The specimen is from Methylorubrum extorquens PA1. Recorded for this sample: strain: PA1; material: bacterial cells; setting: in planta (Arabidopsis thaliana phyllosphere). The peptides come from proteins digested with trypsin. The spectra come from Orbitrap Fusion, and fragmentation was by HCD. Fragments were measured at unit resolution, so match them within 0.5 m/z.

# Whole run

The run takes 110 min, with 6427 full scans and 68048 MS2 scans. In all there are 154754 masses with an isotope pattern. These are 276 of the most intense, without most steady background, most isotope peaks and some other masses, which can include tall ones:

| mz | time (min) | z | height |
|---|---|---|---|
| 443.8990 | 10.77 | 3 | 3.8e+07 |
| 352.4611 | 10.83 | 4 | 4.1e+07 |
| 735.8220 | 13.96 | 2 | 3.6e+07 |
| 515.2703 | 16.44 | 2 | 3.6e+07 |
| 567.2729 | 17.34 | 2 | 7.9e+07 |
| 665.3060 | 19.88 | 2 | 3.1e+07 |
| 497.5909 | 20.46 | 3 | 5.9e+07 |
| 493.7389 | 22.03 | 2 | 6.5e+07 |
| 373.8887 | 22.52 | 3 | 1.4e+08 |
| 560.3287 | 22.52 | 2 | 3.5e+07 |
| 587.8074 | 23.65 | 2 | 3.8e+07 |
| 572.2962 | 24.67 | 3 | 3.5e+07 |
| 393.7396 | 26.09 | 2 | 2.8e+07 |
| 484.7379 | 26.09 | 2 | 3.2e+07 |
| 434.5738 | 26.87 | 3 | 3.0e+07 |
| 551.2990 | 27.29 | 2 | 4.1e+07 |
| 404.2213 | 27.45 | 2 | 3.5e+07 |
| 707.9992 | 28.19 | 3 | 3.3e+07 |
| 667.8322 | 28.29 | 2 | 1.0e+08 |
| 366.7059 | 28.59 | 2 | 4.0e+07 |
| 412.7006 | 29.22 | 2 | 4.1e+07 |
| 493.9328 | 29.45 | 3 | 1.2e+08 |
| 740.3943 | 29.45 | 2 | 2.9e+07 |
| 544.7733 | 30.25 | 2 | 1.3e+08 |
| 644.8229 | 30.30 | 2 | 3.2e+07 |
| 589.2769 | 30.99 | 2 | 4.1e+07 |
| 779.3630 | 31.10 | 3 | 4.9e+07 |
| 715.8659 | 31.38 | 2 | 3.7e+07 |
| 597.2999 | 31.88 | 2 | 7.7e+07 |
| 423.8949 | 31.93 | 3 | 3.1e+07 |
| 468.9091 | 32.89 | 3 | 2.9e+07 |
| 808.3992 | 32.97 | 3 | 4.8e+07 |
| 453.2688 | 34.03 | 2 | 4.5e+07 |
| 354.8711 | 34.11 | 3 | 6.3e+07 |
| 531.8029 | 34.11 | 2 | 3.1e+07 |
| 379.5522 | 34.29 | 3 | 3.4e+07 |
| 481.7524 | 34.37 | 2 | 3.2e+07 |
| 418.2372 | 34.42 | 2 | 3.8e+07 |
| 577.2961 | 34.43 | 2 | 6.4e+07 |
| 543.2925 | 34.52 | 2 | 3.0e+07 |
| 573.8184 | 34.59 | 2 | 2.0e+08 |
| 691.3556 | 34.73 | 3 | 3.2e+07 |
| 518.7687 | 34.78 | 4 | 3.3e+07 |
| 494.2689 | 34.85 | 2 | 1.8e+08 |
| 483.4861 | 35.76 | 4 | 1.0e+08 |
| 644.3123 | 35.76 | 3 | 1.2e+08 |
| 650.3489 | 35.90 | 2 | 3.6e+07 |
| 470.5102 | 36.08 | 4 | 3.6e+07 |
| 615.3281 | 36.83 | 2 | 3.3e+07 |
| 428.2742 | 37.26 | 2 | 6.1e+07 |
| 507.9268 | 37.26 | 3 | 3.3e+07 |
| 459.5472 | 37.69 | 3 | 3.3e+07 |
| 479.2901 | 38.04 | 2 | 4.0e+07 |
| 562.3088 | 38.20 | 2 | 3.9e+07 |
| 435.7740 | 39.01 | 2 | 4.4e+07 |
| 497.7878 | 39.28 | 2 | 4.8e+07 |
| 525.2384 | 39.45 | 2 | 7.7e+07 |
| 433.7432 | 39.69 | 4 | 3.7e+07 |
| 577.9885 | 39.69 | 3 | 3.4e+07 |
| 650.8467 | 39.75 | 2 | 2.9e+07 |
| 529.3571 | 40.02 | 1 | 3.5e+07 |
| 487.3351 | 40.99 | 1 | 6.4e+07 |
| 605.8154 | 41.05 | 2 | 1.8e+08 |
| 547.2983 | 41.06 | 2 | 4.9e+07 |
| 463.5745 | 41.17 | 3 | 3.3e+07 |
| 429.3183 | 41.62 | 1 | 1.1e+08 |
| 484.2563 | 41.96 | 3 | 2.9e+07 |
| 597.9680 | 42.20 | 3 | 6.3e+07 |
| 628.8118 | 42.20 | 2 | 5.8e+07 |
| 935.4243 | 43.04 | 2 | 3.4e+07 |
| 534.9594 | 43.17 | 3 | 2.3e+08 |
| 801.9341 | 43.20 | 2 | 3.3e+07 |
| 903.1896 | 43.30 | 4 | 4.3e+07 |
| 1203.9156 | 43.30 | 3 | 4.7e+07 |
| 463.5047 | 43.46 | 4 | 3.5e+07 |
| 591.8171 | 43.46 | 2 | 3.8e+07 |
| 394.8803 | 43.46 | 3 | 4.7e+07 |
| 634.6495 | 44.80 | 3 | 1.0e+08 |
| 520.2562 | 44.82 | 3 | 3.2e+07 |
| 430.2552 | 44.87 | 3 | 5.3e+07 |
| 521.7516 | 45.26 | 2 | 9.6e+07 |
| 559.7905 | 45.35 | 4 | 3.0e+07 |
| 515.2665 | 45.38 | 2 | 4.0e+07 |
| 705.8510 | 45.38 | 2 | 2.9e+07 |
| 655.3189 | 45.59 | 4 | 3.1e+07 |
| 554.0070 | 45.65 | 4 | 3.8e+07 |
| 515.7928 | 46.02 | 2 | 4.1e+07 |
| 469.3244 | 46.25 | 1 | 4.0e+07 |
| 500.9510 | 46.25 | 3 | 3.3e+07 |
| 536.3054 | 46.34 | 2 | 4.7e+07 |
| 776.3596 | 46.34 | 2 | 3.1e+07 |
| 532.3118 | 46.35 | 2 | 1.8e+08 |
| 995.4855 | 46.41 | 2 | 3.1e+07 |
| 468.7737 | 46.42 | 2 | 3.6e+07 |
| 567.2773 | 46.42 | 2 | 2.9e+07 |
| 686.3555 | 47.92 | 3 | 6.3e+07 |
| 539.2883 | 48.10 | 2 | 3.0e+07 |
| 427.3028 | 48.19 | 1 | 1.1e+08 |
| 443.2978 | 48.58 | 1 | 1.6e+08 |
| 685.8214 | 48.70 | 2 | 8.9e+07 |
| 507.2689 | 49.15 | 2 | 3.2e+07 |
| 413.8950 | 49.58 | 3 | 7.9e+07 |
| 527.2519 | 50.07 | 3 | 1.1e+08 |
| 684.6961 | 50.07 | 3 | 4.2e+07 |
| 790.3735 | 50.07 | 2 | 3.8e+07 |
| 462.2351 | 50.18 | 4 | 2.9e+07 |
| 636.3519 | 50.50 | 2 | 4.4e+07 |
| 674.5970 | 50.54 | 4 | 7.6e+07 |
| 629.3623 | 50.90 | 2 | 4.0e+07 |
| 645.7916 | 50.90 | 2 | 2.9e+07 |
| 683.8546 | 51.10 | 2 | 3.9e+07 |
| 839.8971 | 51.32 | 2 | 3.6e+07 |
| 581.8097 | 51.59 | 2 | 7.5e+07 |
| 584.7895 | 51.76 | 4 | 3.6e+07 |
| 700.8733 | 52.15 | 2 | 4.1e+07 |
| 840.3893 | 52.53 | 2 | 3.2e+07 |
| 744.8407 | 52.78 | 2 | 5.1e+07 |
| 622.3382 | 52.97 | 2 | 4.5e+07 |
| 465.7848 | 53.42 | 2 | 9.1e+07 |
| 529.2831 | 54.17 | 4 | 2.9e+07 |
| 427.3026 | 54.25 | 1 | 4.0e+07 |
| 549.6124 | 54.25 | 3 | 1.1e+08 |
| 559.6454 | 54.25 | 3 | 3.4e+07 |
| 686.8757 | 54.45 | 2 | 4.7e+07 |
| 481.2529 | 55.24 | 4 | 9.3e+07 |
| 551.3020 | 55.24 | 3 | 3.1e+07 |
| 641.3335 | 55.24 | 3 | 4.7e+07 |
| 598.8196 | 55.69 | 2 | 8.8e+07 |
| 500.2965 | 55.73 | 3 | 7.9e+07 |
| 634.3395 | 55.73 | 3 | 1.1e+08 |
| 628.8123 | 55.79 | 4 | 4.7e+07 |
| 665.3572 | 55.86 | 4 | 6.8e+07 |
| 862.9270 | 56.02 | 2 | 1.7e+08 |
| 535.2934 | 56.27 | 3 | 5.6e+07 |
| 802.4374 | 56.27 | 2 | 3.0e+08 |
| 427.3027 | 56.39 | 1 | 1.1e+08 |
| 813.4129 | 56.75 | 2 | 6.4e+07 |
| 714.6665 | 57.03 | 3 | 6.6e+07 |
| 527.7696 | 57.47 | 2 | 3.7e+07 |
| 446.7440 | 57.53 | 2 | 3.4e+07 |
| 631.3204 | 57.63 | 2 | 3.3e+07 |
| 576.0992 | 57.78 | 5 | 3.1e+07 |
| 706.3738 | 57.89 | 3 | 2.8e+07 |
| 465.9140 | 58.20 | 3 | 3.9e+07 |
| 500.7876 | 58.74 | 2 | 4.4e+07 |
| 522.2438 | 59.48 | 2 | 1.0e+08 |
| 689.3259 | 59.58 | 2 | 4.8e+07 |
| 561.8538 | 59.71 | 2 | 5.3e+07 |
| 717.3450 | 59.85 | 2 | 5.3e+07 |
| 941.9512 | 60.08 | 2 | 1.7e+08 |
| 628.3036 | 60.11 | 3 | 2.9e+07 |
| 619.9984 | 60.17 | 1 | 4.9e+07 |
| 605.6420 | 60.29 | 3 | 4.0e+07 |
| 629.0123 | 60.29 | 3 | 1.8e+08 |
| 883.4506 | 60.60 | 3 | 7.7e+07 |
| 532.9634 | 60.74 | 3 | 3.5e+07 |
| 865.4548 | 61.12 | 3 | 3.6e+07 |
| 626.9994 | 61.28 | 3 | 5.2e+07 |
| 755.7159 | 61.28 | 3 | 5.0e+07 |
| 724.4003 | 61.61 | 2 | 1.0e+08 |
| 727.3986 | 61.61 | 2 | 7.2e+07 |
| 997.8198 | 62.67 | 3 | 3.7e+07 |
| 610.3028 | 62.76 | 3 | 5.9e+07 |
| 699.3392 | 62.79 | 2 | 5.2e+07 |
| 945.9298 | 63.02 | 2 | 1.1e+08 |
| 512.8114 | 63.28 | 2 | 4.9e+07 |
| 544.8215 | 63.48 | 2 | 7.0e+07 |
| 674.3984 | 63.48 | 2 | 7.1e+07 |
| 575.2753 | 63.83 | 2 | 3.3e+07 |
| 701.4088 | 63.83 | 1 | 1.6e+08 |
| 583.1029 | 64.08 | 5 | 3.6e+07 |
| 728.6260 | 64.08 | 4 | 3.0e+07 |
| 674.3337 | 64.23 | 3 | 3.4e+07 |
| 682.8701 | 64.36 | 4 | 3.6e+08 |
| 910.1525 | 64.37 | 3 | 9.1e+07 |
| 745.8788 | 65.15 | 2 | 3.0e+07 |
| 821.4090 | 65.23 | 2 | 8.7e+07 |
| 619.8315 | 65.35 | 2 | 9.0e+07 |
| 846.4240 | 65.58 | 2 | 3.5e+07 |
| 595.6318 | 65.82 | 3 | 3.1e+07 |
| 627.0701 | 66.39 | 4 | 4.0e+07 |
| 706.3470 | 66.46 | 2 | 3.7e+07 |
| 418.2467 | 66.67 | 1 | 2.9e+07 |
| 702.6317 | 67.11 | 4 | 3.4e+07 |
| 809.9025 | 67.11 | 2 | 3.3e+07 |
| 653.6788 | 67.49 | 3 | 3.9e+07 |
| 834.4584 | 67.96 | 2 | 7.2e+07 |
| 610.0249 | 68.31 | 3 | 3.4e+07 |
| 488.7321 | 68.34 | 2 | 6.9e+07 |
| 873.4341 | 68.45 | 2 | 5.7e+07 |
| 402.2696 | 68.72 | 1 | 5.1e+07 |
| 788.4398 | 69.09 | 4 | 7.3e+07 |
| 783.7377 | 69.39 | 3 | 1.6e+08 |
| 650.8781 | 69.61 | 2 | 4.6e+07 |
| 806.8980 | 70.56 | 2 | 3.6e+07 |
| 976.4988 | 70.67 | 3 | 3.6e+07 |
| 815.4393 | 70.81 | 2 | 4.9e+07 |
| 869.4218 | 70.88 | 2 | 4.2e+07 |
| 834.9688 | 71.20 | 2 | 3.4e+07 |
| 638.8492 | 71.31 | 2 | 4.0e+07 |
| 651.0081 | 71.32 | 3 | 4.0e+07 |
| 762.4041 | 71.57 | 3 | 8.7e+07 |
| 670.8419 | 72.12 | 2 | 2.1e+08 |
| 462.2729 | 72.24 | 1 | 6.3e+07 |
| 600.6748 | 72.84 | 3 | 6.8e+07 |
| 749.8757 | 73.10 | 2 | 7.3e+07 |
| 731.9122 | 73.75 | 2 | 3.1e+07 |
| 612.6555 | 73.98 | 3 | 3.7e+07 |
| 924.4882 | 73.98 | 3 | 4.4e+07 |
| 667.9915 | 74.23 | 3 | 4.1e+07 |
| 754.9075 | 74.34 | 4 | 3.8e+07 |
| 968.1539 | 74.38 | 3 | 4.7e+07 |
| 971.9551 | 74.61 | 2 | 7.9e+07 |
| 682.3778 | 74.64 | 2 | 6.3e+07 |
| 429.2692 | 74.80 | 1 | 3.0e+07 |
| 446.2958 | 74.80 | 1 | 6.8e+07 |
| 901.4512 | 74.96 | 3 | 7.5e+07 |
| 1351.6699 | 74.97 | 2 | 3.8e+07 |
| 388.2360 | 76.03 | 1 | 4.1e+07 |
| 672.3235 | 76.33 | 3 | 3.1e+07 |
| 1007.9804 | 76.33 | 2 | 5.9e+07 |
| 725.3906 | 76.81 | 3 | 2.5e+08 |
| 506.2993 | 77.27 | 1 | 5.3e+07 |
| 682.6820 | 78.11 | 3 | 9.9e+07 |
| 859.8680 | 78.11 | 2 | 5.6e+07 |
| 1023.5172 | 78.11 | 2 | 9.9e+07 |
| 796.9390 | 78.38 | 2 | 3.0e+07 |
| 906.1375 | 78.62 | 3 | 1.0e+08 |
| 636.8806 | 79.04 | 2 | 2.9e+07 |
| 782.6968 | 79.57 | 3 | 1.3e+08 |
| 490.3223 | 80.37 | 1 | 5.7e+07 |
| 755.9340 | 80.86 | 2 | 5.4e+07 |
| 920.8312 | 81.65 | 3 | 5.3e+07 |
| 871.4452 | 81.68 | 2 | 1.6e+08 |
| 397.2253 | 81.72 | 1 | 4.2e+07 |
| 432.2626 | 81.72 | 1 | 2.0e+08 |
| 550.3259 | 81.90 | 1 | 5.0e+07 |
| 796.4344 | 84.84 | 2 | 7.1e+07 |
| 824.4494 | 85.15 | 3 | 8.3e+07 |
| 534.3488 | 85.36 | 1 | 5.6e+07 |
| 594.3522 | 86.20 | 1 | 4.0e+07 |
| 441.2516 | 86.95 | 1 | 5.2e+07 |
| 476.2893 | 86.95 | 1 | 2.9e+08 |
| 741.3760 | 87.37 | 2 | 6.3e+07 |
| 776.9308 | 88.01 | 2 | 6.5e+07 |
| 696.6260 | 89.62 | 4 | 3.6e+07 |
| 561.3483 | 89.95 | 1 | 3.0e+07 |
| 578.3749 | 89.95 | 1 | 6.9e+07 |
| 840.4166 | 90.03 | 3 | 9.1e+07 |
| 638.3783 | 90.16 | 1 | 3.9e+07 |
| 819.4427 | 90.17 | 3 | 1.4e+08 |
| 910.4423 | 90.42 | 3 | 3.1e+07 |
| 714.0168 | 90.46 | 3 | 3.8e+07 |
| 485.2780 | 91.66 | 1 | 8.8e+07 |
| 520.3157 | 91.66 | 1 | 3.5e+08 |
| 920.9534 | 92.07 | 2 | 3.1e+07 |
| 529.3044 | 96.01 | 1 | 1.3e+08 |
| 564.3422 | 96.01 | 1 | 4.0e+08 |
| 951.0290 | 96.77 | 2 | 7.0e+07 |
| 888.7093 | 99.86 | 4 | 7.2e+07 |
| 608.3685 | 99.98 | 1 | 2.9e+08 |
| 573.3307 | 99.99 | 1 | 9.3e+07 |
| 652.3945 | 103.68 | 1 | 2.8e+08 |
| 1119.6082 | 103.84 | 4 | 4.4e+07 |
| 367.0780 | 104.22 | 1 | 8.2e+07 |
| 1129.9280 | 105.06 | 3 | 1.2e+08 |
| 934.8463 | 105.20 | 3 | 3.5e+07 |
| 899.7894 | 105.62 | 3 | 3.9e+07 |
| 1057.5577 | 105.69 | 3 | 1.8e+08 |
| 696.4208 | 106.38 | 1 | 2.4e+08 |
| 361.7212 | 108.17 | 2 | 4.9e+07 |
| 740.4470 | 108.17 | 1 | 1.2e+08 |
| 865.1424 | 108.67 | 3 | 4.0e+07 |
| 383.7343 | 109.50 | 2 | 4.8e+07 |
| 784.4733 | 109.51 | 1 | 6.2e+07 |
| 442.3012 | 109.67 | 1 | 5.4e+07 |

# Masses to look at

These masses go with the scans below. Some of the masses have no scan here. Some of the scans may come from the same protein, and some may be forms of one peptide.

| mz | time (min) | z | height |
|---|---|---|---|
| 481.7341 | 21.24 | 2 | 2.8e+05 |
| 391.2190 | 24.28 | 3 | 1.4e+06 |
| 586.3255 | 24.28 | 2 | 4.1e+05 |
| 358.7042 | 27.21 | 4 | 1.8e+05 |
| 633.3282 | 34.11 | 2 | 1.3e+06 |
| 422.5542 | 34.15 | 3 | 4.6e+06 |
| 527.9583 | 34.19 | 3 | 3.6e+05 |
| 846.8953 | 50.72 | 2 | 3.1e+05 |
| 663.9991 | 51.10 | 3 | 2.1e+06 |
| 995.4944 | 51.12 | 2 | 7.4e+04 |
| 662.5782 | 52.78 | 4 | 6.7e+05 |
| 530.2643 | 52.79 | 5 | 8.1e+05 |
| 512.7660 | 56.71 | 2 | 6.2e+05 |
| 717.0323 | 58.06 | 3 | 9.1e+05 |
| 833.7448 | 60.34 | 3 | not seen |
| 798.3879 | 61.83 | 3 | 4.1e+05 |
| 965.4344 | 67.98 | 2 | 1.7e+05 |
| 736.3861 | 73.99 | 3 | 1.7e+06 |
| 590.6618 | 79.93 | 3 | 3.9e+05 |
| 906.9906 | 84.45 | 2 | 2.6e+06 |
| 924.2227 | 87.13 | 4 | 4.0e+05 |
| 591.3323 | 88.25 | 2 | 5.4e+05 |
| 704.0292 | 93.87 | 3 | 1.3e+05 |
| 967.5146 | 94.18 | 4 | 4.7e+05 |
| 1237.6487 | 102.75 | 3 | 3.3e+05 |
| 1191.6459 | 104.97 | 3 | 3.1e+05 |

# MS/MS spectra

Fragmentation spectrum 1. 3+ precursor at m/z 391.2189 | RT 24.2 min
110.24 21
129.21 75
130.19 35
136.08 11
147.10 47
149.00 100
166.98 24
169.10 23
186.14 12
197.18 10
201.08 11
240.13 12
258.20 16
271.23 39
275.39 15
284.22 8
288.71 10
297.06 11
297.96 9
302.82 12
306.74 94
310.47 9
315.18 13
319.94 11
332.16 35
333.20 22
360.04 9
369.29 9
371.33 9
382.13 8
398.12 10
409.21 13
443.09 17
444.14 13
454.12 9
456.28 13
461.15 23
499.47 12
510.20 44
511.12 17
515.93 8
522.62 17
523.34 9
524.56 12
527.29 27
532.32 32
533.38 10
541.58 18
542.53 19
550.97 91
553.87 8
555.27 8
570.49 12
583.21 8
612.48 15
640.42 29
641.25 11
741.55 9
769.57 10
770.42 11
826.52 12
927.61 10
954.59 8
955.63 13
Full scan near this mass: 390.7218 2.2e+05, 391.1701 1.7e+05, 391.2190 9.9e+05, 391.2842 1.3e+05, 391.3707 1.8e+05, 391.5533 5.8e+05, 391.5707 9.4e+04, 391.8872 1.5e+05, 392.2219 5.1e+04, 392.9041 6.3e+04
Fragment annotation: {"147.10": "y1", "332.16": "y3", "461.15": "y4", "532.32": "y5", "522.62": "y9^2", "550.97": "y10^2", "527.29": "b5", "640.42": "b6", "315.18": "y3-NH3", "129.21": "b2 or y1-H2O", "533.38": "y5 13C", "641.25": "b6 13C"}
Candidate: AGLRELAEGQK
Probability: 99%

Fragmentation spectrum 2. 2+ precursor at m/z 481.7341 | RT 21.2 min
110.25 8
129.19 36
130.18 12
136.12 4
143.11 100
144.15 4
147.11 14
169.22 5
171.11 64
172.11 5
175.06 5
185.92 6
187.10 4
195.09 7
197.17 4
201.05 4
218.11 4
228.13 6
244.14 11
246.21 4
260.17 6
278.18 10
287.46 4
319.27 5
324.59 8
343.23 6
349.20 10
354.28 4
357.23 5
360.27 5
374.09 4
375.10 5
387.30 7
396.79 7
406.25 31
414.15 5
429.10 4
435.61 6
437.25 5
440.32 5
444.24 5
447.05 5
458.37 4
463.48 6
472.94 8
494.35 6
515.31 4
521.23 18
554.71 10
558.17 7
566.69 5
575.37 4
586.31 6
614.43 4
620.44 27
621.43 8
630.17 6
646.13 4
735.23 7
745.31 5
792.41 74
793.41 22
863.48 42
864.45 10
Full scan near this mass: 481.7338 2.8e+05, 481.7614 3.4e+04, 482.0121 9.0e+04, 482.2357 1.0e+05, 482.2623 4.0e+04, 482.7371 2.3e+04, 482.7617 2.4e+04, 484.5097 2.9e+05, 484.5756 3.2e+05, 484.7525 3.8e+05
Fragment annotation: {"147.11": "y1", "278.18": "y2", "349.20": "y3", "406.25": "y4", "521.23": "y5", "620.44": "y6", "792.41": "y8", "863.48": "y9", "171.11": "b2", "228.13": "b3", "343.23": "b4", "614.43": "b7", "129.19": "y1-H2O", "260.17": "y2-H2O", "143.11": "a2", "586.31": "a7", "621.43": "y6 13C", "793.41": "y8 13C", "864.45": "y9 13C"}
Candidate: VAGDVDGAMK
Probability: 99%

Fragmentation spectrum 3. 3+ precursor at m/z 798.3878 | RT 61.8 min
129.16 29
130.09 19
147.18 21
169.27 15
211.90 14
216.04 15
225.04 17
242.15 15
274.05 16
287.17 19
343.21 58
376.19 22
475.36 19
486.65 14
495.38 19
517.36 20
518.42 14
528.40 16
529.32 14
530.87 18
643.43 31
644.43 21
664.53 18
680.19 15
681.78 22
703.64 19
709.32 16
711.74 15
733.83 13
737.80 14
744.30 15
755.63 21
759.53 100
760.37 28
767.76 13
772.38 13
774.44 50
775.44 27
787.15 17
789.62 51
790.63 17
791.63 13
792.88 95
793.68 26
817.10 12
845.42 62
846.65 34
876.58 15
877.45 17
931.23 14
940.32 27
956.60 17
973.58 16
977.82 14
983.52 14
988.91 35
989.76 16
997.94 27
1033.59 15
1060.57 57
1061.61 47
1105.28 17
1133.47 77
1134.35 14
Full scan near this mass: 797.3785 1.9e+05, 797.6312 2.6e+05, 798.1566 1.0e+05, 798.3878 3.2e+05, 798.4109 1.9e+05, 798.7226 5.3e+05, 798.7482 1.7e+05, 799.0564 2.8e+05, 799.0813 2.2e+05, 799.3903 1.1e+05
Fragment annotation: {"147.18": "y1", "343.21": "y3", "528.40": "y5", "643.43": "y6", "774.44": "y7", "845.42": "y8", "973.58": "y9", "983.52": "y18^2", "789.62": "b7", "495.38": "b9^2", "129.16": "y1-H2O", "530.87": "b10^2 or y10^2", "1060.57": "y10 or b10", "775.44": "y7 13C", "790.63": "b7 13C"}
Candidate: SKPDYVVEAALC[+57.0215]SQAMDGQPVK
Probability: 98%

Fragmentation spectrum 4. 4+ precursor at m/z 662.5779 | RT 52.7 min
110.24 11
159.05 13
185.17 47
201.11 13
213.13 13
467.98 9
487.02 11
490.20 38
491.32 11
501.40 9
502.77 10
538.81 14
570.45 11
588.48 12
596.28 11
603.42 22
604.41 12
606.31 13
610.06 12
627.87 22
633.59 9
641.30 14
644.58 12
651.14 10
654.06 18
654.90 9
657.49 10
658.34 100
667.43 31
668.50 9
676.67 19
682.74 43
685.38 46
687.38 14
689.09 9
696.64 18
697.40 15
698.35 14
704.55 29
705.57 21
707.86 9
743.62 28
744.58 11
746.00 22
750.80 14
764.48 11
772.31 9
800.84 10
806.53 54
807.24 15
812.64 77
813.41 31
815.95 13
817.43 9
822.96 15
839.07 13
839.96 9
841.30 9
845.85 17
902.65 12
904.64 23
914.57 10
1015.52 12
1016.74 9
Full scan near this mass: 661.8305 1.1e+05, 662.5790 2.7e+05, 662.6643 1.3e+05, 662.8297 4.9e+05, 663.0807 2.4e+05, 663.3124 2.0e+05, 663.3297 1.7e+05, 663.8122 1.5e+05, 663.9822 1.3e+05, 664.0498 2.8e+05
Fragment annotation: {"490.20": "y4", "603.42": "y5", "704.55": "y6", "627.87": "y10^2", "696.64": "y11^2", "812.64": "y19^3", "213.13": "b2", "1015.52": "b8", "682.74": "b16^3", "185.17": "a2", "687.38": "y6-NH3 or y11-H2O^2", "658.34": "p-H2O^4", "110.24": "Imm-H", "159.05": "Imm-W", "491.32": "y4 13C"}
Candidate: LVWTREDDIQHSYYHTISVER
Probability: 99%

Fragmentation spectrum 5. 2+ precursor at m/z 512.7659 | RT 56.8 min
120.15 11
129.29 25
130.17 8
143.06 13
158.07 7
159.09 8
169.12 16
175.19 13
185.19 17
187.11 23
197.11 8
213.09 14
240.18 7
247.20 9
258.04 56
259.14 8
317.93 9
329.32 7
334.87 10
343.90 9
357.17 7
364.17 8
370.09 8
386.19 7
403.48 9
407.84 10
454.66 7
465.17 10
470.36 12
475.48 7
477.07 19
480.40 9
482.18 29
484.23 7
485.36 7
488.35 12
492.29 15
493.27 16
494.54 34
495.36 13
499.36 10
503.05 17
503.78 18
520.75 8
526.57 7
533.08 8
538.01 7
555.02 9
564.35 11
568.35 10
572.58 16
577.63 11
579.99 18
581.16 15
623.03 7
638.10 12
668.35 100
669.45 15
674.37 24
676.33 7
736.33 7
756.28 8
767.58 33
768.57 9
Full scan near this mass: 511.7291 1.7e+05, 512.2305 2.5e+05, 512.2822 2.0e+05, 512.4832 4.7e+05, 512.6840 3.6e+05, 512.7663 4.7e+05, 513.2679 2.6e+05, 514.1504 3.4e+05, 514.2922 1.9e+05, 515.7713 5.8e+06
Fragment annotation: {"175.19": "y1", "482.18": "y3", "668.35": "y5", "767.58": "y6", "258.04": "b3", "357.17": "b4", "158.07": "y1-NH3", "465.17": "y3-NH3", "240.18": "b3-H2O", "329.32": "a4", "334.87": "y5^2 or y2", "503.78": "p-H2O^2", "120.15": "Imm-F", "669.45": "y5 13C", "768.57": "y6 13C"}
Candidate: SGLVSVFC[+57.0215]R
Probability: 99%

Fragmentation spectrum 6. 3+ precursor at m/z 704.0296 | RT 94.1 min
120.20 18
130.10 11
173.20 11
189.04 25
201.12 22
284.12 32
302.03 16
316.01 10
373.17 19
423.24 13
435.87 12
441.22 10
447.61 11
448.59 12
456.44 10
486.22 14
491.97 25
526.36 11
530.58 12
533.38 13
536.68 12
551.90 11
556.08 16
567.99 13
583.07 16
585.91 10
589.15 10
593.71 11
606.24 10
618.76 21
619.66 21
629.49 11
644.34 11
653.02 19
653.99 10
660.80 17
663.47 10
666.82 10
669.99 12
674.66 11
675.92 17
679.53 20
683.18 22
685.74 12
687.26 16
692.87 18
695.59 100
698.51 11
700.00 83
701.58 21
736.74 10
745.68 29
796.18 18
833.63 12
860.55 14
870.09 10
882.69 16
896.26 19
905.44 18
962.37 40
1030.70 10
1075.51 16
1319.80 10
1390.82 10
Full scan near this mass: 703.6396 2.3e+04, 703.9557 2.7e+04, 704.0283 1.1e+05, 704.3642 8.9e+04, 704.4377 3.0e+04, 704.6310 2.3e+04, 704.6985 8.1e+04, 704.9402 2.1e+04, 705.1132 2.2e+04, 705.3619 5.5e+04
Fragment annotation: {"833.63": "y7", "962.37": "y8", "1075.51": "y9", "660.80": "y11^2", "1390.82": "y12", "695.59": "y12^2", "745.68": "y13^2", "796.18": "y14^2", "905.44": "y16^2", "189.04": "b2", "302.03": "b3", "373.17": "b4", "674.66": "b13^2", "130.10": "y1-NH3", "284.12": "b3-H2O", "120.20": "Imm-F"}
Candidate: TSIAFTVADELEADWSKVK
Probability: 99%

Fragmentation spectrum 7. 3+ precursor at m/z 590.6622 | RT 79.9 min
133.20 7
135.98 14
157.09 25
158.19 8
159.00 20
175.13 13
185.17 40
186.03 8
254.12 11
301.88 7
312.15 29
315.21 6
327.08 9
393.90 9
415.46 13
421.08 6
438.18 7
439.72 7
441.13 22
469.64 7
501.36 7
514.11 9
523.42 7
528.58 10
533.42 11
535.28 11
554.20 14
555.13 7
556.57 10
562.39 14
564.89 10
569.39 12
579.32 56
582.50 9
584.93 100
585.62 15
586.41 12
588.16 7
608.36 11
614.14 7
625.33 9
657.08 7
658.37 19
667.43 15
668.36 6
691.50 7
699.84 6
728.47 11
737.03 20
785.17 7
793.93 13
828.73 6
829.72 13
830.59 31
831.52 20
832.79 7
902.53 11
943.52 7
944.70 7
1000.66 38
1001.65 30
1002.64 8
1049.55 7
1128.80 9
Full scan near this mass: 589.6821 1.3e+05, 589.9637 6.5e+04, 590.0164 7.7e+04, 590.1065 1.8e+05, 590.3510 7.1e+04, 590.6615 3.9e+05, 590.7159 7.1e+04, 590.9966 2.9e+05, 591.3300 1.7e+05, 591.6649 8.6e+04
Fragment annotation: {"175.13": "y1", "312.15": "y2", "441.13": "y3", "554.20": "y4", "667.43": "y5", "830.59": "y6", "943.52": "y7", "1000.66": "y8", "1128.80": "y9", "564.89": "y9^2", "737.03": "y12^2", "793.93": "y13^2", "185.17": "b2", "157.09": "a2 or y1-H2O", "584.93": "p-H2O^3", "135.98": "Imm-Y", "159.00": "Imm-W", "668.36": "y5 13C", "831.52": "y6 13C", "1001.65": "y8 13C"}
Candidate: LALGTWQGIYLIEHR
Probability: 99%

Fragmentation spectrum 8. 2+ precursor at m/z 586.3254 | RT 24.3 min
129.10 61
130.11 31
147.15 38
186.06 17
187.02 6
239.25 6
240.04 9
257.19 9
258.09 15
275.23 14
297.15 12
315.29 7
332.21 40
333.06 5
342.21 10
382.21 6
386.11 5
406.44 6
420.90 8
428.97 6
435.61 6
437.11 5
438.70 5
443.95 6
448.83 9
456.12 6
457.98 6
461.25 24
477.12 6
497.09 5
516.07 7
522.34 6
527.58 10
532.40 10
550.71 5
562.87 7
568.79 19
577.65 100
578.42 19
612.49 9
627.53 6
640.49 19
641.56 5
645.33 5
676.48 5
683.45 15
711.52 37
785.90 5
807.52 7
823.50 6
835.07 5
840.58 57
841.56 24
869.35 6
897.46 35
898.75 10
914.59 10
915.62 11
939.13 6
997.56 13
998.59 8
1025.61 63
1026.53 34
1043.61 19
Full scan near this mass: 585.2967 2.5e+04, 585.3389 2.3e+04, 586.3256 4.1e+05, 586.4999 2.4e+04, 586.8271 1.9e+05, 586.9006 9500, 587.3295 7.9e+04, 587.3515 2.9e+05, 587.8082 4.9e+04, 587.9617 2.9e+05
Same neutral mass as scan 1, in a different charge state and at about the same time. Recurring here: that scan's b6, y1, y3, y4, y5 and y9^2.
Fragment annotation: {"147.15": "y1", "275.23": "y2", "332.21": "y3", "461.25": "y4", "532.40": "y5", "645.33": "y6", "1043.61": "y9", "522.34": "y9^2", "129.10": "b2", "640.49": "b6", "711.52": "b7", "840.58": "b8", "420.90": "b8^2", "897.46": "b9", "1025.61": "b10", "257.19": "y2-H2O", "315.29": "y3-NH3", "627.53": "y6-H2O", "823.50": "b8-NH3", "683.45": "a7", "997.56": "a10", "577.65": "p-H2O^2", "641.56": "b6 13C", "841.56": "b8 13C", "1026.53": "b10 13C"}
Candidate: AGLRELAEGQK
Probability: 99%

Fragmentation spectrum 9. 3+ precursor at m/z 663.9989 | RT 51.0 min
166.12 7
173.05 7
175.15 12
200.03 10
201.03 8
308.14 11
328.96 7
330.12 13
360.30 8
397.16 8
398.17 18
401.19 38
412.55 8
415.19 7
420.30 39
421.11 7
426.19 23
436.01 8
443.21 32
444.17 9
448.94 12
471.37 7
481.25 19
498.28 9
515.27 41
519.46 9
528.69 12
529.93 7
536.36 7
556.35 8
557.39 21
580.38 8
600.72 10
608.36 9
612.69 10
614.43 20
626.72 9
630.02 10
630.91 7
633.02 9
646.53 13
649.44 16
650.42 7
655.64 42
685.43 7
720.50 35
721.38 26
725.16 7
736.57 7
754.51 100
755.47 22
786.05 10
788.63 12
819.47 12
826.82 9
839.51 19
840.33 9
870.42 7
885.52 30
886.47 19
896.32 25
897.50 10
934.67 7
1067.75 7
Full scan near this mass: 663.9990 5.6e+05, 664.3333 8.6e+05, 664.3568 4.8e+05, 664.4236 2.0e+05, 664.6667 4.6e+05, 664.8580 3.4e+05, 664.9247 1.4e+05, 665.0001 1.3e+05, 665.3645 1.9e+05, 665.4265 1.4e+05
Fragment annotation: {"175.15": "y1", "401.19": "y3", "515.27": "y4", "614.43": "y5", "839.51": "y7", "420.30": "y7^2", "896.32": "y8", "448.94": "y8^2", "528.69": "y9^2", "308.14": "b3", "536.36": "b5", "649.44": "b6", "720.50": "b7", "819.47": "b8", "934.67": "b9", "498.28": "y4-NH3", "650.42": "b6 13C", "840.33": "y7 13C", "897.50": "y8 13C"}
Candidate: VHAIDIAVDC[+57.0215]GPQVNPER
Probability: 99%

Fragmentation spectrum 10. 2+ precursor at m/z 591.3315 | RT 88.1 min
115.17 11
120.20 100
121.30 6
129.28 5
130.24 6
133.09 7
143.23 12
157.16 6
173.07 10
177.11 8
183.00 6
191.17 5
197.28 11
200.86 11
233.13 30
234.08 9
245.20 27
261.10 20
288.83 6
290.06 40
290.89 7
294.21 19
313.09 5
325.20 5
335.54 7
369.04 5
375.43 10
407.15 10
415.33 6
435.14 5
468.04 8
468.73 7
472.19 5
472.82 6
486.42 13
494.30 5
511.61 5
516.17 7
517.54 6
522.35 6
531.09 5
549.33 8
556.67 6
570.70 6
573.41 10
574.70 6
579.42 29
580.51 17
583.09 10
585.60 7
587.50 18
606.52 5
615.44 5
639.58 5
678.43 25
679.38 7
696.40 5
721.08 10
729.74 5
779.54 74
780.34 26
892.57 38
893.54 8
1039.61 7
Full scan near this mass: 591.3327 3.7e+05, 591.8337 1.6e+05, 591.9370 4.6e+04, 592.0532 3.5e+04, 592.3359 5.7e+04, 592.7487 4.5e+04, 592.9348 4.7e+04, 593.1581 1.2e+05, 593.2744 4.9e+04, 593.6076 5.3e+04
Fragment annotation: {"294.21": "y2", "407.15": "y3", "522.35": "y4", "579.42": "y5", "678.43": "y6", "779.54": "y7", "892.57": "y8", "1039.61": "y9", "143.23": "b2", "290.06": "b3", "129.28": "y1-H2O", "130.24": "y1-NH3", "486.42": "b5-H2O", "115.17": "a2", "375.43": "a4", "120.20": "Imm-F", "679.38": "y6 13C", "780.34": "y7 13C", "893.54": "y8 13C"}
Candidate: AAFLTVGDLFK
Probability: 99%

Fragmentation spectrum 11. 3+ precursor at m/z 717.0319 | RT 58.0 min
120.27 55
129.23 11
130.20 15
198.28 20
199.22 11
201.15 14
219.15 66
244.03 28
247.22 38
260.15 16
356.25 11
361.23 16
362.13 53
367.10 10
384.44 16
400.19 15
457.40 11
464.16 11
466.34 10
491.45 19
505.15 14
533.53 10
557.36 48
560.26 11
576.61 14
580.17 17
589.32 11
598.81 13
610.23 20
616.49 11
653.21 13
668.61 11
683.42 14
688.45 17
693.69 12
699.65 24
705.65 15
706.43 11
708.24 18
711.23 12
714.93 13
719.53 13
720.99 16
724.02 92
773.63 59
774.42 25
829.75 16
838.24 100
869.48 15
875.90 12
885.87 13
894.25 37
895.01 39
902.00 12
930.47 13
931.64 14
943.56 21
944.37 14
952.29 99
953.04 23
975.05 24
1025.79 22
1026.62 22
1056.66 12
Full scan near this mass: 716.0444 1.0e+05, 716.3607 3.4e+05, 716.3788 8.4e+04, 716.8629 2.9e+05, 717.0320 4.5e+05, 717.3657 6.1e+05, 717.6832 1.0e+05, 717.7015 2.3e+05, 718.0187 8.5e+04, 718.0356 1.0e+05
Fragment annotation: {"260.15": "y2", "361.23": "y3", "580.17": "y10^2", "688.45": "y12^2", "724.02": "y13^2", "773.63": "y14^2", "838.24": "y15^2", "894.25": "y16^2", "952.29": "y17^2", "1025.79": "y18^2", "247.22": "b2", "362.13": "b3", "219.15": "a2", "711.23": "p-H2O^3", "120.27": "Imm-F"}
Candidate: VFDLEVASENREQAEATLK
Probability: 99%

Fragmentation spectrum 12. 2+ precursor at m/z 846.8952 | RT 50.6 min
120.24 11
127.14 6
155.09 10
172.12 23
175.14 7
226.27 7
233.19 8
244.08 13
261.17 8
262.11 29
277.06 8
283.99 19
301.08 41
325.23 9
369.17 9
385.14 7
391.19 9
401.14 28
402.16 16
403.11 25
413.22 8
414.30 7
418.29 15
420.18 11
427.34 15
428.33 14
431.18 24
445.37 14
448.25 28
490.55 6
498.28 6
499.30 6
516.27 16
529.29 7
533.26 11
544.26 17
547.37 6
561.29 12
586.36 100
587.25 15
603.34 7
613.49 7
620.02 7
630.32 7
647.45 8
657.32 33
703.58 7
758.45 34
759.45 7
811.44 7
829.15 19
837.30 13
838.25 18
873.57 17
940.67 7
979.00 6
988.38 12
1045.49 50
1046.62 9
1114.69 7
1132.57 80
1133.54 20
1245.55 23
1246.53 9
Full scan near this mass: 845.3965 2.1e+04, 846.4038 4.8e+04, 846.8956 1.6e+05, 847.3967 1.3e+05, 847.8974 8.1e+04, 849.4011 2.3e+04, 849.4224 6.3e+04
Fragment annotation: {"175.14": "y1", "262.11": "y2", "418.29": "y4", "586.36": "y6", "657.32": "y7", "758.45": "y8", "873.57": "y9", "988.38": "y10", "1045.49": "y11", "1132.57": "y12", "1245.55": "y13", "172.12": "b2", "301.08": "b3", "448.25": "b4", "561.29": "b5", "244.08": "y2-H2O", "1114.69": "y12-H2O", "155.09": "b2-NH3", "283.99": "b3-NH3", "431.18": "b4-NH3", "544.26": "b5-NH3", "630.32": "b6-H2O", "420.18": "a4", "533.26": "a5", "838.25": "p-H2O^2", "120.24": "Imm-F", "587.25": "y6 13C", "759.45": "y8 13C", "1046.62": "y11 13C", "1133.54": "y12 13C", "1246.53": "y13 13C"}
Candidate: GNEFLSGDDTAPAGVSR
Probability: 99%

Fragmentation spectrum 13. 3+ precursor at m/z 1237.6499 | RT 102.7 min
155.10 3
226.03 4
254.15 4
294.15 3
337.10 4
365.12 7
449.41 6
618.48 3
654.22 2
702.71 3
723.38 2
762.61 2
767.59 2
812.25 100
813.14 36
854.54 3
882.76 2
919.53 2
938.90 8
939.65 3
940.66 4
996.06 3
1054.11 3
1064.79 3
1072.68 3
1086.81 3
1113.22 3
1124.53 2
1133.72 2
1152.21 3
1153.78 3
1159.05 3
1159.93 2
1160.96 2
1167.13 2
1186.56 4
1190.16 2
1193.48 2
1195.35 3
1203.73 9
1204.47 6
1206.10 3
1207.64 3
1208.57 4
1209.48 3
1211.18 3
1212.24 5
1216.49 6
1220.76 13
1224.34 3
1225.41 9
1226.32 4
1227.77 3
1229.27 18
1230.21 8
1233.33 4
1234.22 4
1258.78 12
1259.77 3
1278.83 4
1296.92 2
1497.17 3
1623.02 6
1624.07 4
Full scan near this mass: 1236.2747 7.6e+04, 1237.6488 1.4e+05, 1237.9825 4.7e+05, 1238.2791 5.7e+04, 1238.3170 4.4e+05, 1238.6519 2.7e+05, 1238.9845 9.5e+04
Fragment annotation: {"1258.78": "y13", "1623.02": "y17", "812.25": "y17^2", "938.90": "y20^2", "449.41": "b4", "1208.57": "b11-H2O", "1209.48": "b11-H2O 13C", "1259.77": "y13 13C", "1624.07": "y17 13C"}
Candidate: VHLVPSNNYDSPLGGVGEPGVPPVAPAIANAVFAATGR
Probability: 60%
Also possible: anything else (40%)

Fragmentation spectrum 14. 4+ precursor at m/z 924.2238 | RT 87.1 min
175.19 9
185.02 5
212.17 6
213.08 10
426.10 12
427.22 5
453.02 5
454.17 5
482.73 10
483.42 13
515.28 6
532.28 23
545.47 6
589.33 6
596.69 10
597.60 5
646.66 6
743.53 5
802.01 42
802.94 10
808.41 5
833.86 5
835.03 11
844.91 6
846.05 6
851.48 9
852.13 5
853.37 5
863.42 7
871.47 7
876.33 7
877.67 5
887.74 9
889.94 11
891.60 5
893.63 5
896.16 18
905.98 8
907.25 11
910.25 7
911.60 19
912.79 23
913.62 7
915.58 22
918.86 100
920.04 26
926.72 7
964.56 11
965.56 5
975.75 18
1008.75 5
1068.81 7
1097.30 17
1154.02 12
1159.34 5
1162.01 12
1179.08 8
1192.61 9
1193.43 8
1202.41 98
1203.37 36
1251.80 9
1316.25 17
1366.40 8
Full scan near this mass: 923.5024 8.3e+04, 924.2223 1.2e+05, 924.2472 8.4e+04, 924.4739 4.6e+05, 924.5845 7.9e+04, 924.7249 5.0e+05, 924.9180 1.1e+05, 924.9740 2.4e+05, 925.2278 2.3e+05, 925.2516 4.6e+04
Fragment annotation: {"175.19": "y1", "975.75": "y17^2", "1068.81": "y19^2", "1097.30": "y20^2", "1154.02": "y21^2", "1202.41": "y22^2", "802.01": "y22^3", "1251.80": "y23^2", "835.03": "y23^3", "1316.25": "y24^2", "1162.01": "y32^3", "212.17": "b2", "851.48": "b8", "964.56": "b9", "482.73": "b9^2", "532.28": "b10^2", "1192.61": "b11", "912.79": "b18-H2O^2", "1179.08": "b22-H2O^2", "965.56": "b9 13C", "1193.43": "b11 13C"}
Candidate: NPPDDVNVIVEVPLGGEPIKYEMDKDAGTLVVDR
Probability: 90%

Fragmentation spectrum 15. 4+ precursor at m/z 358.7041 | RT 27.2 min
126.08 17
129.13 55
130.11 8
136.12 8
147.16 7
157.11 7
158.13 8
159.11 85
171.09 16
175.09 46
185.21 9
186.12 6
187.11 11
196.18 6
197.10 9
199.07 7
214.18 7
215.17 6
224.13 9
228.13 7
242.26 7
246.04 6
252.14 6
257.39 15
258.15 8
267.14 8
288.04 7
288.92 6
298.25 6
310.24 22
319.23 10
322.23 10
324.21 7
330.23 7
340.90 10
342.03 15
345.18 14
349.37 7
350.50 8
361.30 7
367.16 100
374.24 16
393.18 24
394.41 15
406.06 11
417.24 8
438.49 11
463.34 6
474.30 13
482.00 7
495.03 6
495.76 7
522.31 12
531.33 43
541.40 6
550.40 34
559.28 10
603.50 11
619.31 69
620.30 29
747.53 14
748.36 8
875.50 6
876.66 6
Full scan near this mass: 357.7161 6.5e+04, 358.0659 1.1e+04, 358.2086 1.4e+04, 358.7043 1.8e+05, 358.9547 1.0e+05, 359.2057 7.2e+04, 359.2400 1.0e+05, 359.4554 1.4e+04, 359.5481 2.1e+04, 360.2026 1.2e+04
Fragment annotation: {"175.09": "y1", "322.23": "y2", "393.18": "y3", "197.10": "y3^2", "522.31": "y4", "619.31": "y5", "310.24": "y5^2", "747.53": "y6", "374.24": "y6^2", "875.50": "y7", "438.49": "y7^2", "495.03": "y8^2", "559.28": "y9^2", "406.06": "y10^3", "157.11": "y1-H2O", "158.13": "y1-NH3", "199.07": "b2-H2O", "620.30": "y5 13C", "748.36": "y6 13C"}
Candidate: ESVQLKKPEAFR
Probability: 99%

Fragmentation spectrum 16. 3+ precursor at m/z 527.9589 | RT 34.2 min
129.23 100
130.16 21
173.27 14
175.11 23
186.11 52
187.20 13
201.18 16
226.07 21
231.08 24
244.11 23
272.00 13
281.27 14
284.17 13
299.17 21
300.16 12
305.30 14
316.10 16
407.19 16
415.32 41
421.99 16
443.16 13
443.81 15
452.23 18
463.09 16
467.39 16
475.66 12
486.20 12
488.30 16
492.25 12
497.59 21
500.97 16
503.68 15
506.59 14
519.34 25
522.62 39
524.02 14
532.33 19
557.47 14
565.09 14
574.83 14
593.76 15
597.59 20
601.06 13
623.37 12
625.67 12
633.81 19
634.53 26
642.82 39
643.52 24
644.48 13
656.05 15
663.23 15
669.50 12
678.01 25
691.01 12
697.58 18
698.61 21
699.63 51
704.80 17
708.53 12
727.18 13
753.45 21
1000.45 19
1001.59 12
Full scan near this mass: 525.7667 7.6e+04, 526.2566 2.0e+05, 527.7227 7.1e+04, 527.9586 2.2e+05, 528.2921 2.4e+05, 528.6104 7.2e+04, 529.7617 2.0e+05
Fragment annotation: {"305.30": "y3", "519.34": "y5", "443.16": "y8^2", "1000.45": "y9", "500.97": "y9^2", "557.47": "y10^2", "642.82": "y12^2", "186.11": "b2", "299.17": "b3", "532.33": "b10^2", "129.23": "y1-H2O", "1001.59": "y9 13C"}
Candidate: GKIGLIDNHDITTGK
Probability: 99%

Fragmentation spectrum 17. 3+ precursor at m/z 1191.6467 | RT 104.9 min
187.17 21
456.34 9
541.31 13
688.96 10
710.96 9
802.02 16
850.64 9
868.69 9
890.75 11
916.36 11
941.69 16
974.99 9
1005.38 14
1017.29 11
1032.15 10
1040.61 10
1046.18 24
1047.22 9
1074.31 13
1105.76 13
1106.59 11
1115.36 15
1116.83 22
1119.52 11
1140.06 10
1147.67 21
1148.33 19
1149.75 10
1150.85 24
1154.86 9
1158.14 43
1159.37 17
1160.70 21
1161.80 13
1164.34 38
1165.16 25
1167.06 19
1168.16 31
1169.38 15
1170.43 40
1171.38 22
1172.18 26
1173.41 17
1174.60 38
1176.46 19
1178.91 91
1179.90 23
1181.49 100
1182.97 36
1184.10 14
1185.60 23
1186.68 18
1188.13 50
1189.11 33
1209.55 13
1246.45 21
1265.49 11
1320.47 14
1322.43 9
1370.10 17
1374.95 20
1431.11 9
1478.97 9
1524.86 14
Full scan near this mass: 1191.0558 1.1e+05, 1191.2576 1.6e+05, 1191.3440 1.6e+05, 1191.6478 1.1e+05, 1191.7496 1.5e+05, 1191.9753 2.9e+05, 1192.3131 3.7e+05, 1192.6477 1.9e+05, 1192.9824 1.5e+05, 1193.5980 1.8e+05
Fragment annotation: {"541.31": "y5", "868.69": "y8", "1265.49": "y23^2", "1431.11": "y26^2", "187.17": "b2", "456.34": "b5", "1174.60": "b22^2"}
Candidate: SVAPTIGSIFAPDPKHELPFELGMGLVNNPLALK
Probability: 90%

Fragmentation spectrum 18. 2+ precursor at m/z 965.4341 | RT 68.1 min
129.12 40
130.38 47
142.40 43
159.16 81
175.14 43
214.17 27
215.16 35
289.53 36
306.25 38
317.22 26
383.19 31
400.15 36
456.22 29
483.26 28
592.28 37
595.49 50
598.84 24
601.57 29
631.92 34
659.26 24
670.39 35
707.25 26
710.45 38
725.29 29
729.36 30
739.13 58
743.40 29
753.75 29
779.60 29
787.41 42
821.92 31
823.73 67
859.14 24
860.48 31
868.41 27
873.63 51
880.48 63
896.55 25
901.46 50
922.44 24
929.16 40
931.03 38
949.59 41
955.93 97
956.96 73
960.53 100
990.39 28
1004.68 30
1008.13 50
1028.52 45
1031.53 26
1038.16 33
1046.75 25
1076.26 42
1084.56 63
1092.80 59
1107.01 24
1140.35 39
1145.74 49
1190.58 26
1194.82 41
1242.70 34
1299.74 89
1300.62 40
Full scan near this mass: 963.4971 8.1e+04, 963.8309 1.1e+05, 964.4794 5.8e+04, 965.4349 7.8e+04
Fragment annotation: {"175.14": "y1", "595.49": "y5", "710.45": "y6", "873.63": "y7", "960.53": "y8", "1031.53": "y9", "1145.74": "y10", "1242.70": "y11", "1299.74": "y12", "215.16": "b2", "670.39": "b6-H2O", "159.16": "Imm-W", "1300.62": "y12 13C"}
Candidate: ITWDDGPNASYDTTAFR
Probability: 99%

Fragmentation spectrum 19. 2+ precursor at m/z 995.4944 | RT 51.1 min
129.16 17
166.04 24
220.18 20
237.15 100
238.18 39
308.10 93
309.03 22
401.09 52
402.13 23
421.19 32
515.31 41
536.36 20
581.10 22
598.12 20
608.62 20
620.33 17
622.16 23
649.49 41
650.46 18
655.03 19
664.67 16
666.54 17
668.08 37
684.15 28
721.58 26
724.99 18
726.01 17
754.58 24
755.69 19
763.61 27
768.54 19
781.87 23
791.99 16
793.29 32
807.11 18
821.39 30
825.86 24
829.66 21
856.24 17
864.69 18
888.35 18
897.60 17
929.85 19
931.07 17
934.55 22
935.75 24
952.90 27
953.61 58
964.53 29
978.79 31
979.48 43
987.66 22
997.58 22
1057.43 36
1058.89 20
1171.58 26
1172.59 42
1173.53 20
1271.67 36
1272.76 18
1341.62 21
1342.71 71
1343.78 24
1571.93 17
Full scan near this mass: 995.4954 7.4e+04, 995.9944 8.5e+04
The same neutral mass as scan 9, in a different charge state and at about the same time. Shared peaks include scan 9's b3, b5, b6, b9, y3 and y4.
Fragment annotation: {"401.09": "y3", "515.31": "y4", "1171.58": "y10", "1341.62": "y12", "237.15": "b2", "308.10": "b3", "421.19": "b4", "536.36": "b5", "649.49": "b6", "934.55": "b9", "821.39": "y7-H2O", "1571.93": "b15-H2O", "650.46": "b6 13C"}
Candidate: VHAIDIAVDC[+57.0215]GPQVNPER
Probability: 99%

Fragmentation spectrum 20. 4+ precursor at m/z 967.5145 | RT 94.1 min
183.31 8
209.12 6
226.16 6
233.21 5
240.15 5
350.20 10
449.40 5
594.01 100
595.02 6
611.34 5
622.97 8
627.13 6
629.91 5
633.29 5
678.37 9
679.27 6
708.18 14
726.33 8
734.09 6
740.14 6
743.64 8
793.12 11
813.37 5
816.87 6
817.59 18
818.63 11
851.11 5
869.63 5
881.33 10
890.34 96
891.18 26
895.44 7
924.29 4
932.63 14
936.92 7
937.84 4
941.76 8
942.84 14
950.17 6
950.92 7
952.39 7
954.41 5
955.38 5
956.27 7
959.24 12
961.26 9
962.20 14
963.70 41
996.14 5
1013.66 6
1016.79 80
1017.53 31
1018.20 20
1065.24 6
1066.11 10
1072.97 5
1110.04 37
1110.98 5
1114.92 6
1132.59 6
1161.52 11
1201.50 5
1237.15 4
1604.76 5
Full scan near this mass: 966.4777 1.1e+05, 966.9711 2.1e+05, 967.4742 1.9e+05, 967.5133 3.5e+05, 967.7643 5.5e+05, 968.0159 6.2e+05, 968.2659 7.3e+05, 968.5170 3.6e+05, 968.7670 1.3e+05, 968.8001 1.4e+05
Fragment annotation: {"708.18": "y14^2", "743.64": "y15^2", "793.12": "y16^2", "890.34": "y18^2", "1016.79": "y21^2", "678.37": "y21^3", "1110.04": "y23^2", "881.33": "y28^3", "350.20": "b3", "449.40": "b4", "633.29": "b6", "959.24": "y20-H2O^2", "209.12": "a2", "942.84": "y30-H2O^3 or y30-NH3^3"}
Candidate: VHLVPSNNYDSPLGGVGEPGVPPVAPAIANAVFAATGRR
Probability: 90%

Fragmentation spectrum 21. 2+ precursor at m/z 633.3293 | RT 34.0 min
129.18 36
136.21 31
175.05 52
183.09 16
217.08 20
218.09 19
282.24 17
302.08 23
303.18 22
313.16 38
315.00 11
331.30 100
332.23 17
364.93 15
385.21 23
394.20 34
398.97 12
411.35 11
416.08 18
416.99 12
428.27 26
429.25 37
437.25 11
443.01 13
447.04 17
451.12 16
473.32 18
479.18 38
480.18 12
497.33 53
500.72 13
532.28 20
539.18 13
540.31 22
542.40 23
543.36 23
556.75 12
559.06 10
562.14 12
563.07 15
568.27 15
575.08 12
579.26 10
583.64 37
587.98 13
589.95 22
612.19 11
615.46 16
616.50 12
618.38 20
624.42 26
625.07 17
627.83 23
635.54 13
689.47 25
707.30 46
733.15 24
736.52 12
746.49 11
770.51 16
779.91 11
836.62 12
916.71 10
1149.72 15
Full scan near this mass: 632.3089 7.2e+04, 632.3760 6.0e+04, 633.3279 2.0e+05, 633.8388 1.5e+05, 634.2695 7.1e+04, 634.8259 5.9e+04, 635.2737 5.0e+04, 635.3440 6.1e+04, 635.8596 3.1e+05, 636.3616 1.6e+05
Fragment annotation: {"175.05": "y1", "331.30": "y2", "394.20": "y6^2", "916.71": "y7", "540.31": "y8^2", "583.64": "y9^2", "479.18": "b4", "707.30": "b6", "313.16": "y2-H2O", "428.27": "y3-H2O", "451.12": "a4", "624.42": "p-H2O^2", "136.21": "Imm-Y", "480.18": "b4 13C"}
Candidate: VSYEVEIDRR
Probability: 99%

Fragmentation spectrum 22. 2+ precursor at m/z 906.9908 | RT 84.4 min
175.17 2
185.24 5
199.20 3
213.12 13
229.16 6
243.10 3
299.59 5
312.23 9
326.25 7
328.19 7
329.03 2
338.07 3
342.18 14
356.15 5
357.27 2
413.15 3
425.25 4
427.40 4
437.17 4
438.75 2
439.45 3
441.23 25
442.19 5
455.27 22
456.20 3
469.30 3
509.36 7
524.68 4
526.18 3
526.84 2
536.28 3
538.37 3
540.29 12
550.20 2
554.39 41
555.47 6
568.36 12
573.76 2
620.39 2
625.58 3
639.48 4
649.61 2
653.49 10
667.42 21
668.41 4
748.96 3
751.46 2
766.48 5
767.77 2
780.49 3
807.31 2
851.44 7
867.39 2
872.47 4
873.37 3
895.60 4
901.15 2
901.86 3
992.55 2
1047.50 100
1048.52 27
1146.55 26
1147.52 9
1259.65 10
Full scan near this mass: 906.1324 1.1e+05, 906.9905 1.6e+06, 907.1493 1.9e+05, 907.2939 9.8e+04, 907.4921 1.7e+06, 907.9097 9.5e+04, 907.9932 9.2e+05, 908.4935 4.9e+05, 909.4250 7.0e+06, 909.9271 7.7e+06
Fragment annotation: none made
Candidate: none found

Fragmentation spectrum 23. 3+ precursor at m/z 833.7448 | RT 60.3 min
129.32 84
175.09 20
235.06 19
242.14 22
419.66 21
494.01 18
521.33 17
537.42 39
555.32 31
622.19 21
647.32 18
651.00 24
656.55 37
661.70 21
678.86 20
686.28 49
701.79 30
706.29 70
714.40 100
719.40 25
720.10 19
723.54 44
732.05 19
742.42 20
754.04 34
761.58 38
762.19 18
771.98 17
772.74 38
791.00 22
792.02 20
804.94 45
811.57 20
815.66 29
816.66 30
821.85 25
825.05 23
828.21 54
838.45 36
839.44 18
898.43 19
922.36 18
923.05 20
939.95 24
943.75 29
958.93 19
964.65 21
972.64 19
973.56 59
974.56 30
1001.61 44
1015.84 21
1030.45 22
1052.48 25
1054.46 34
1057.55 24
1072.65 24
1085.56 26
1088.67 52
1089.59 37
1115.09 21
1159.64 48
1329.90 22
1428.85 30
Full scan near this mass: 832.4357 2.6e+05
Fragment annotation: {"521.33": "y4", "723.54": "y6", "838.45": "y7", "1001.61": "y8", "1088.67": "y9", "1159.64": "y10", "686.28": "y12^2", "714.40": "y13^2", "771.98": "y14^2", "922.36": "y16^2", "791.00": "y21^3", "555.32": "b5", "656.55": "b6", "1072.65": "b9", "706.29": "b13^2", "828.21": "p-H2O^3", "839.44": "y7 13C", "1089.59": "y9 13C"}
Candidate: EALKITWDDGPNASYDTTAFRK
Probability: 99%

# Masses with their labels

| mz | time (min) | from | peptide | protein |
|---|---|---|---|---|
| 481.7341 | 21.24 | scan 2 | VAGDVDGAMK | Xanthine dehydrogenase family protein molybdopterin-binding subunit (A0AAX3WDQ1) |
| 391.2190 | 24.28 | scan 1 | AGLRELAEGQK | Putative cold shock protein y4cH (A0A2N9AYW2) |
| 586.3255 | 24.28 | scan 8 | AGLRELAEGQK | Putative cold shock protein y4cH (A0A2N9AYW2) |
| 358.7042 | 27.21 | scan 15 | ESVQLKKPEAFR | Xanthine dehydrogenase family protein molybdopterin-binding subunit (A0AAX3WDQ1) |
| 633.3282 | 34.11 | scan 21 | VSYEVEIDRR | Putative cold shock protein y4cH (A0A2N9AYW2) |
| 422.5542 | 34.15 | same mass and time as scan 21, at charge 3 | VSYEVEIDRR | Putative cold shock protein y4cH (A0A2N9AYW2) |
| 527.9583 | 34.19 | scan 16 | GKIGLIDNHDITTGK | Xanthine dehydrogenase family protein molybdopterin-binding subunit (A0AAX3WDQ1) |
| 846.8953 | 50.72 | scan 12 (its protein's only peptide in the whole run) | GNEFLSGDDTAPAGVSR | Porin (A0AAX3WEK0) (rests on one peptide) |
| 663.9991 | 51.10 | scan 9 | VHAIDIAVDC[+57.0215]GPQVNPER | Xanthine dehydrogenase family protein molybdopterin-binding subunit (A0AAX3WDQ1) |
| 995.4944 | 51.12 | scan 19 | VHAIDIAVDC[+57.0215]GPQVNPER | Xanthine dehydrogenase family protein molybdopterin-binding subunit (A0AAX3WDQ1) |
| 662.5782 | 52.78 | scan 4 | LVWTREDDIQHSYYHTISVER | Xanthine dehydrogenase family protein molybdopterin-binding subunit (A0AAX3WDQ1) |
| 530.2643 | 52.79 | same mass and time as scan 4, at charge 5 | LVWTREDDIQHSYYHTISVER | Xanthine dehydrogenase family protein molybdopterin-binding subunit (A0AAX3WDQ1) |
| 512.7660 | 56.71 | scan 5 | SGLVSVFC[+57.0215]R | Secondary thiamine-phosphate synthase enzyme YjbQ (A0AAX3WBN5) |
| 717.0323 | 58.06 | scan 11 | VFDLEVASENREQAEATLK | purS |
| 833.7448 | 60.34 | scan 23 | EALKITWDDGPNASYDTTAFRK | Xanthine dehydrogenase family protein molybdopterin-binding subunit (A0AAX3WDQ1) |
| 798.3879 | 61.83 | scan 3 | SKPDYVVEAALC[+57.0215]SQAMDGQPVK | Xanthine dehydrogenase family protein molybdopterin-binding subunit (A0AAX3WDQ1) |
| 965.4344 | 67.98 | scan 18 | ITWDDGPNASYDTTAFR | Xanthine dehydrogenase family protein molybdopterin-binding subunit (A0AAX3WDQ1) |
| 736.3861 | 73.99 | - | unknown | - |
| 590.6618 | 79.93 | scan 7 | LALGTWQGIYLIEHR | Secondary thiamine-phosphate synthase enzyme YjbQ (A0AAX3WBN5) |
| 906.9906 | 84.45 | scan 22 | unknown | - |
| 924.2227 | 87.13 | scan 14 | NPPDDVNVIVEVPLGGEPIKYEMDKDAGTLVVDR | ppa |
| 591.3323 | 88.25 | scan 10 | AAFLTVGDLFK | Uncharacterized protein (A0A1S1P4L5) |
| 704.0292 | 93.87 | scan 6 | TSIAFTVADELEADWSKVK | Xanthine dehydrogenase family protein molybdopterin-binding subunit (A0AAX3WDQ1) |
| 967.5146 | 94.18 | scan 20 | VHLVPSNNYDSPLGGVGEPGVPPVAPAIANAVFAATGRR | Xanthine dehydrogenase family protein molybdopterin-binding subunit (A0AAX3WDQ1) |
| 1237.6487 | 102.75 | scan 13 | VHLVPSNNYDSPLGGVGEPGVPPVAPAIANAVFAATGR (uncertain) | Xanthine dehydrogenase family protein molybdopterin-binding subunit (A0AAX3WDQ1), if the peptide is right |
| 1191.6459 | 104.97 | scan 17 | SVAPTIGSIFAPDPKHELPFELGMGLVNNPLALK | Xanthine dehydrogenase family protein molybdopterin-binding subunit (A0AAX3WDQ1) |

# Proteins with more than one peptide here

- Scans 1, 8 and 21: 2 peptides of Putative cold shock protein y4cH (TK0001_5953, A0A2N9AYW2, Methylorubrum extorquens). These scans cover residues 37-57 of its 69 residues.
- Scans 2, 3, 4, 6, 9, 15, 16, 17, 18, 19, 20 and 23: 11 peptides of Xanthine dehydrogenase family protein molybdopterin-binding subunit (KEC54_26000, A0AAX3WDQ1, Methylorubrum extorquens). These scans cover residues 103-121, 210-221, 226-240, 317-338, 353-362, 438-480, 498-531, 666-683 and 733-771 of its 783 residues. Scan 13 may belong here too.
- Scans 5 and 7: 2 peptides of Secondary thiamine-phosphate synthase enzyme YjbQ (KEC54_17860, A0AAX3WBN5, Methylorubrum extorquens). These scans cover residues 57-65 and 131-145 of its 160 residues.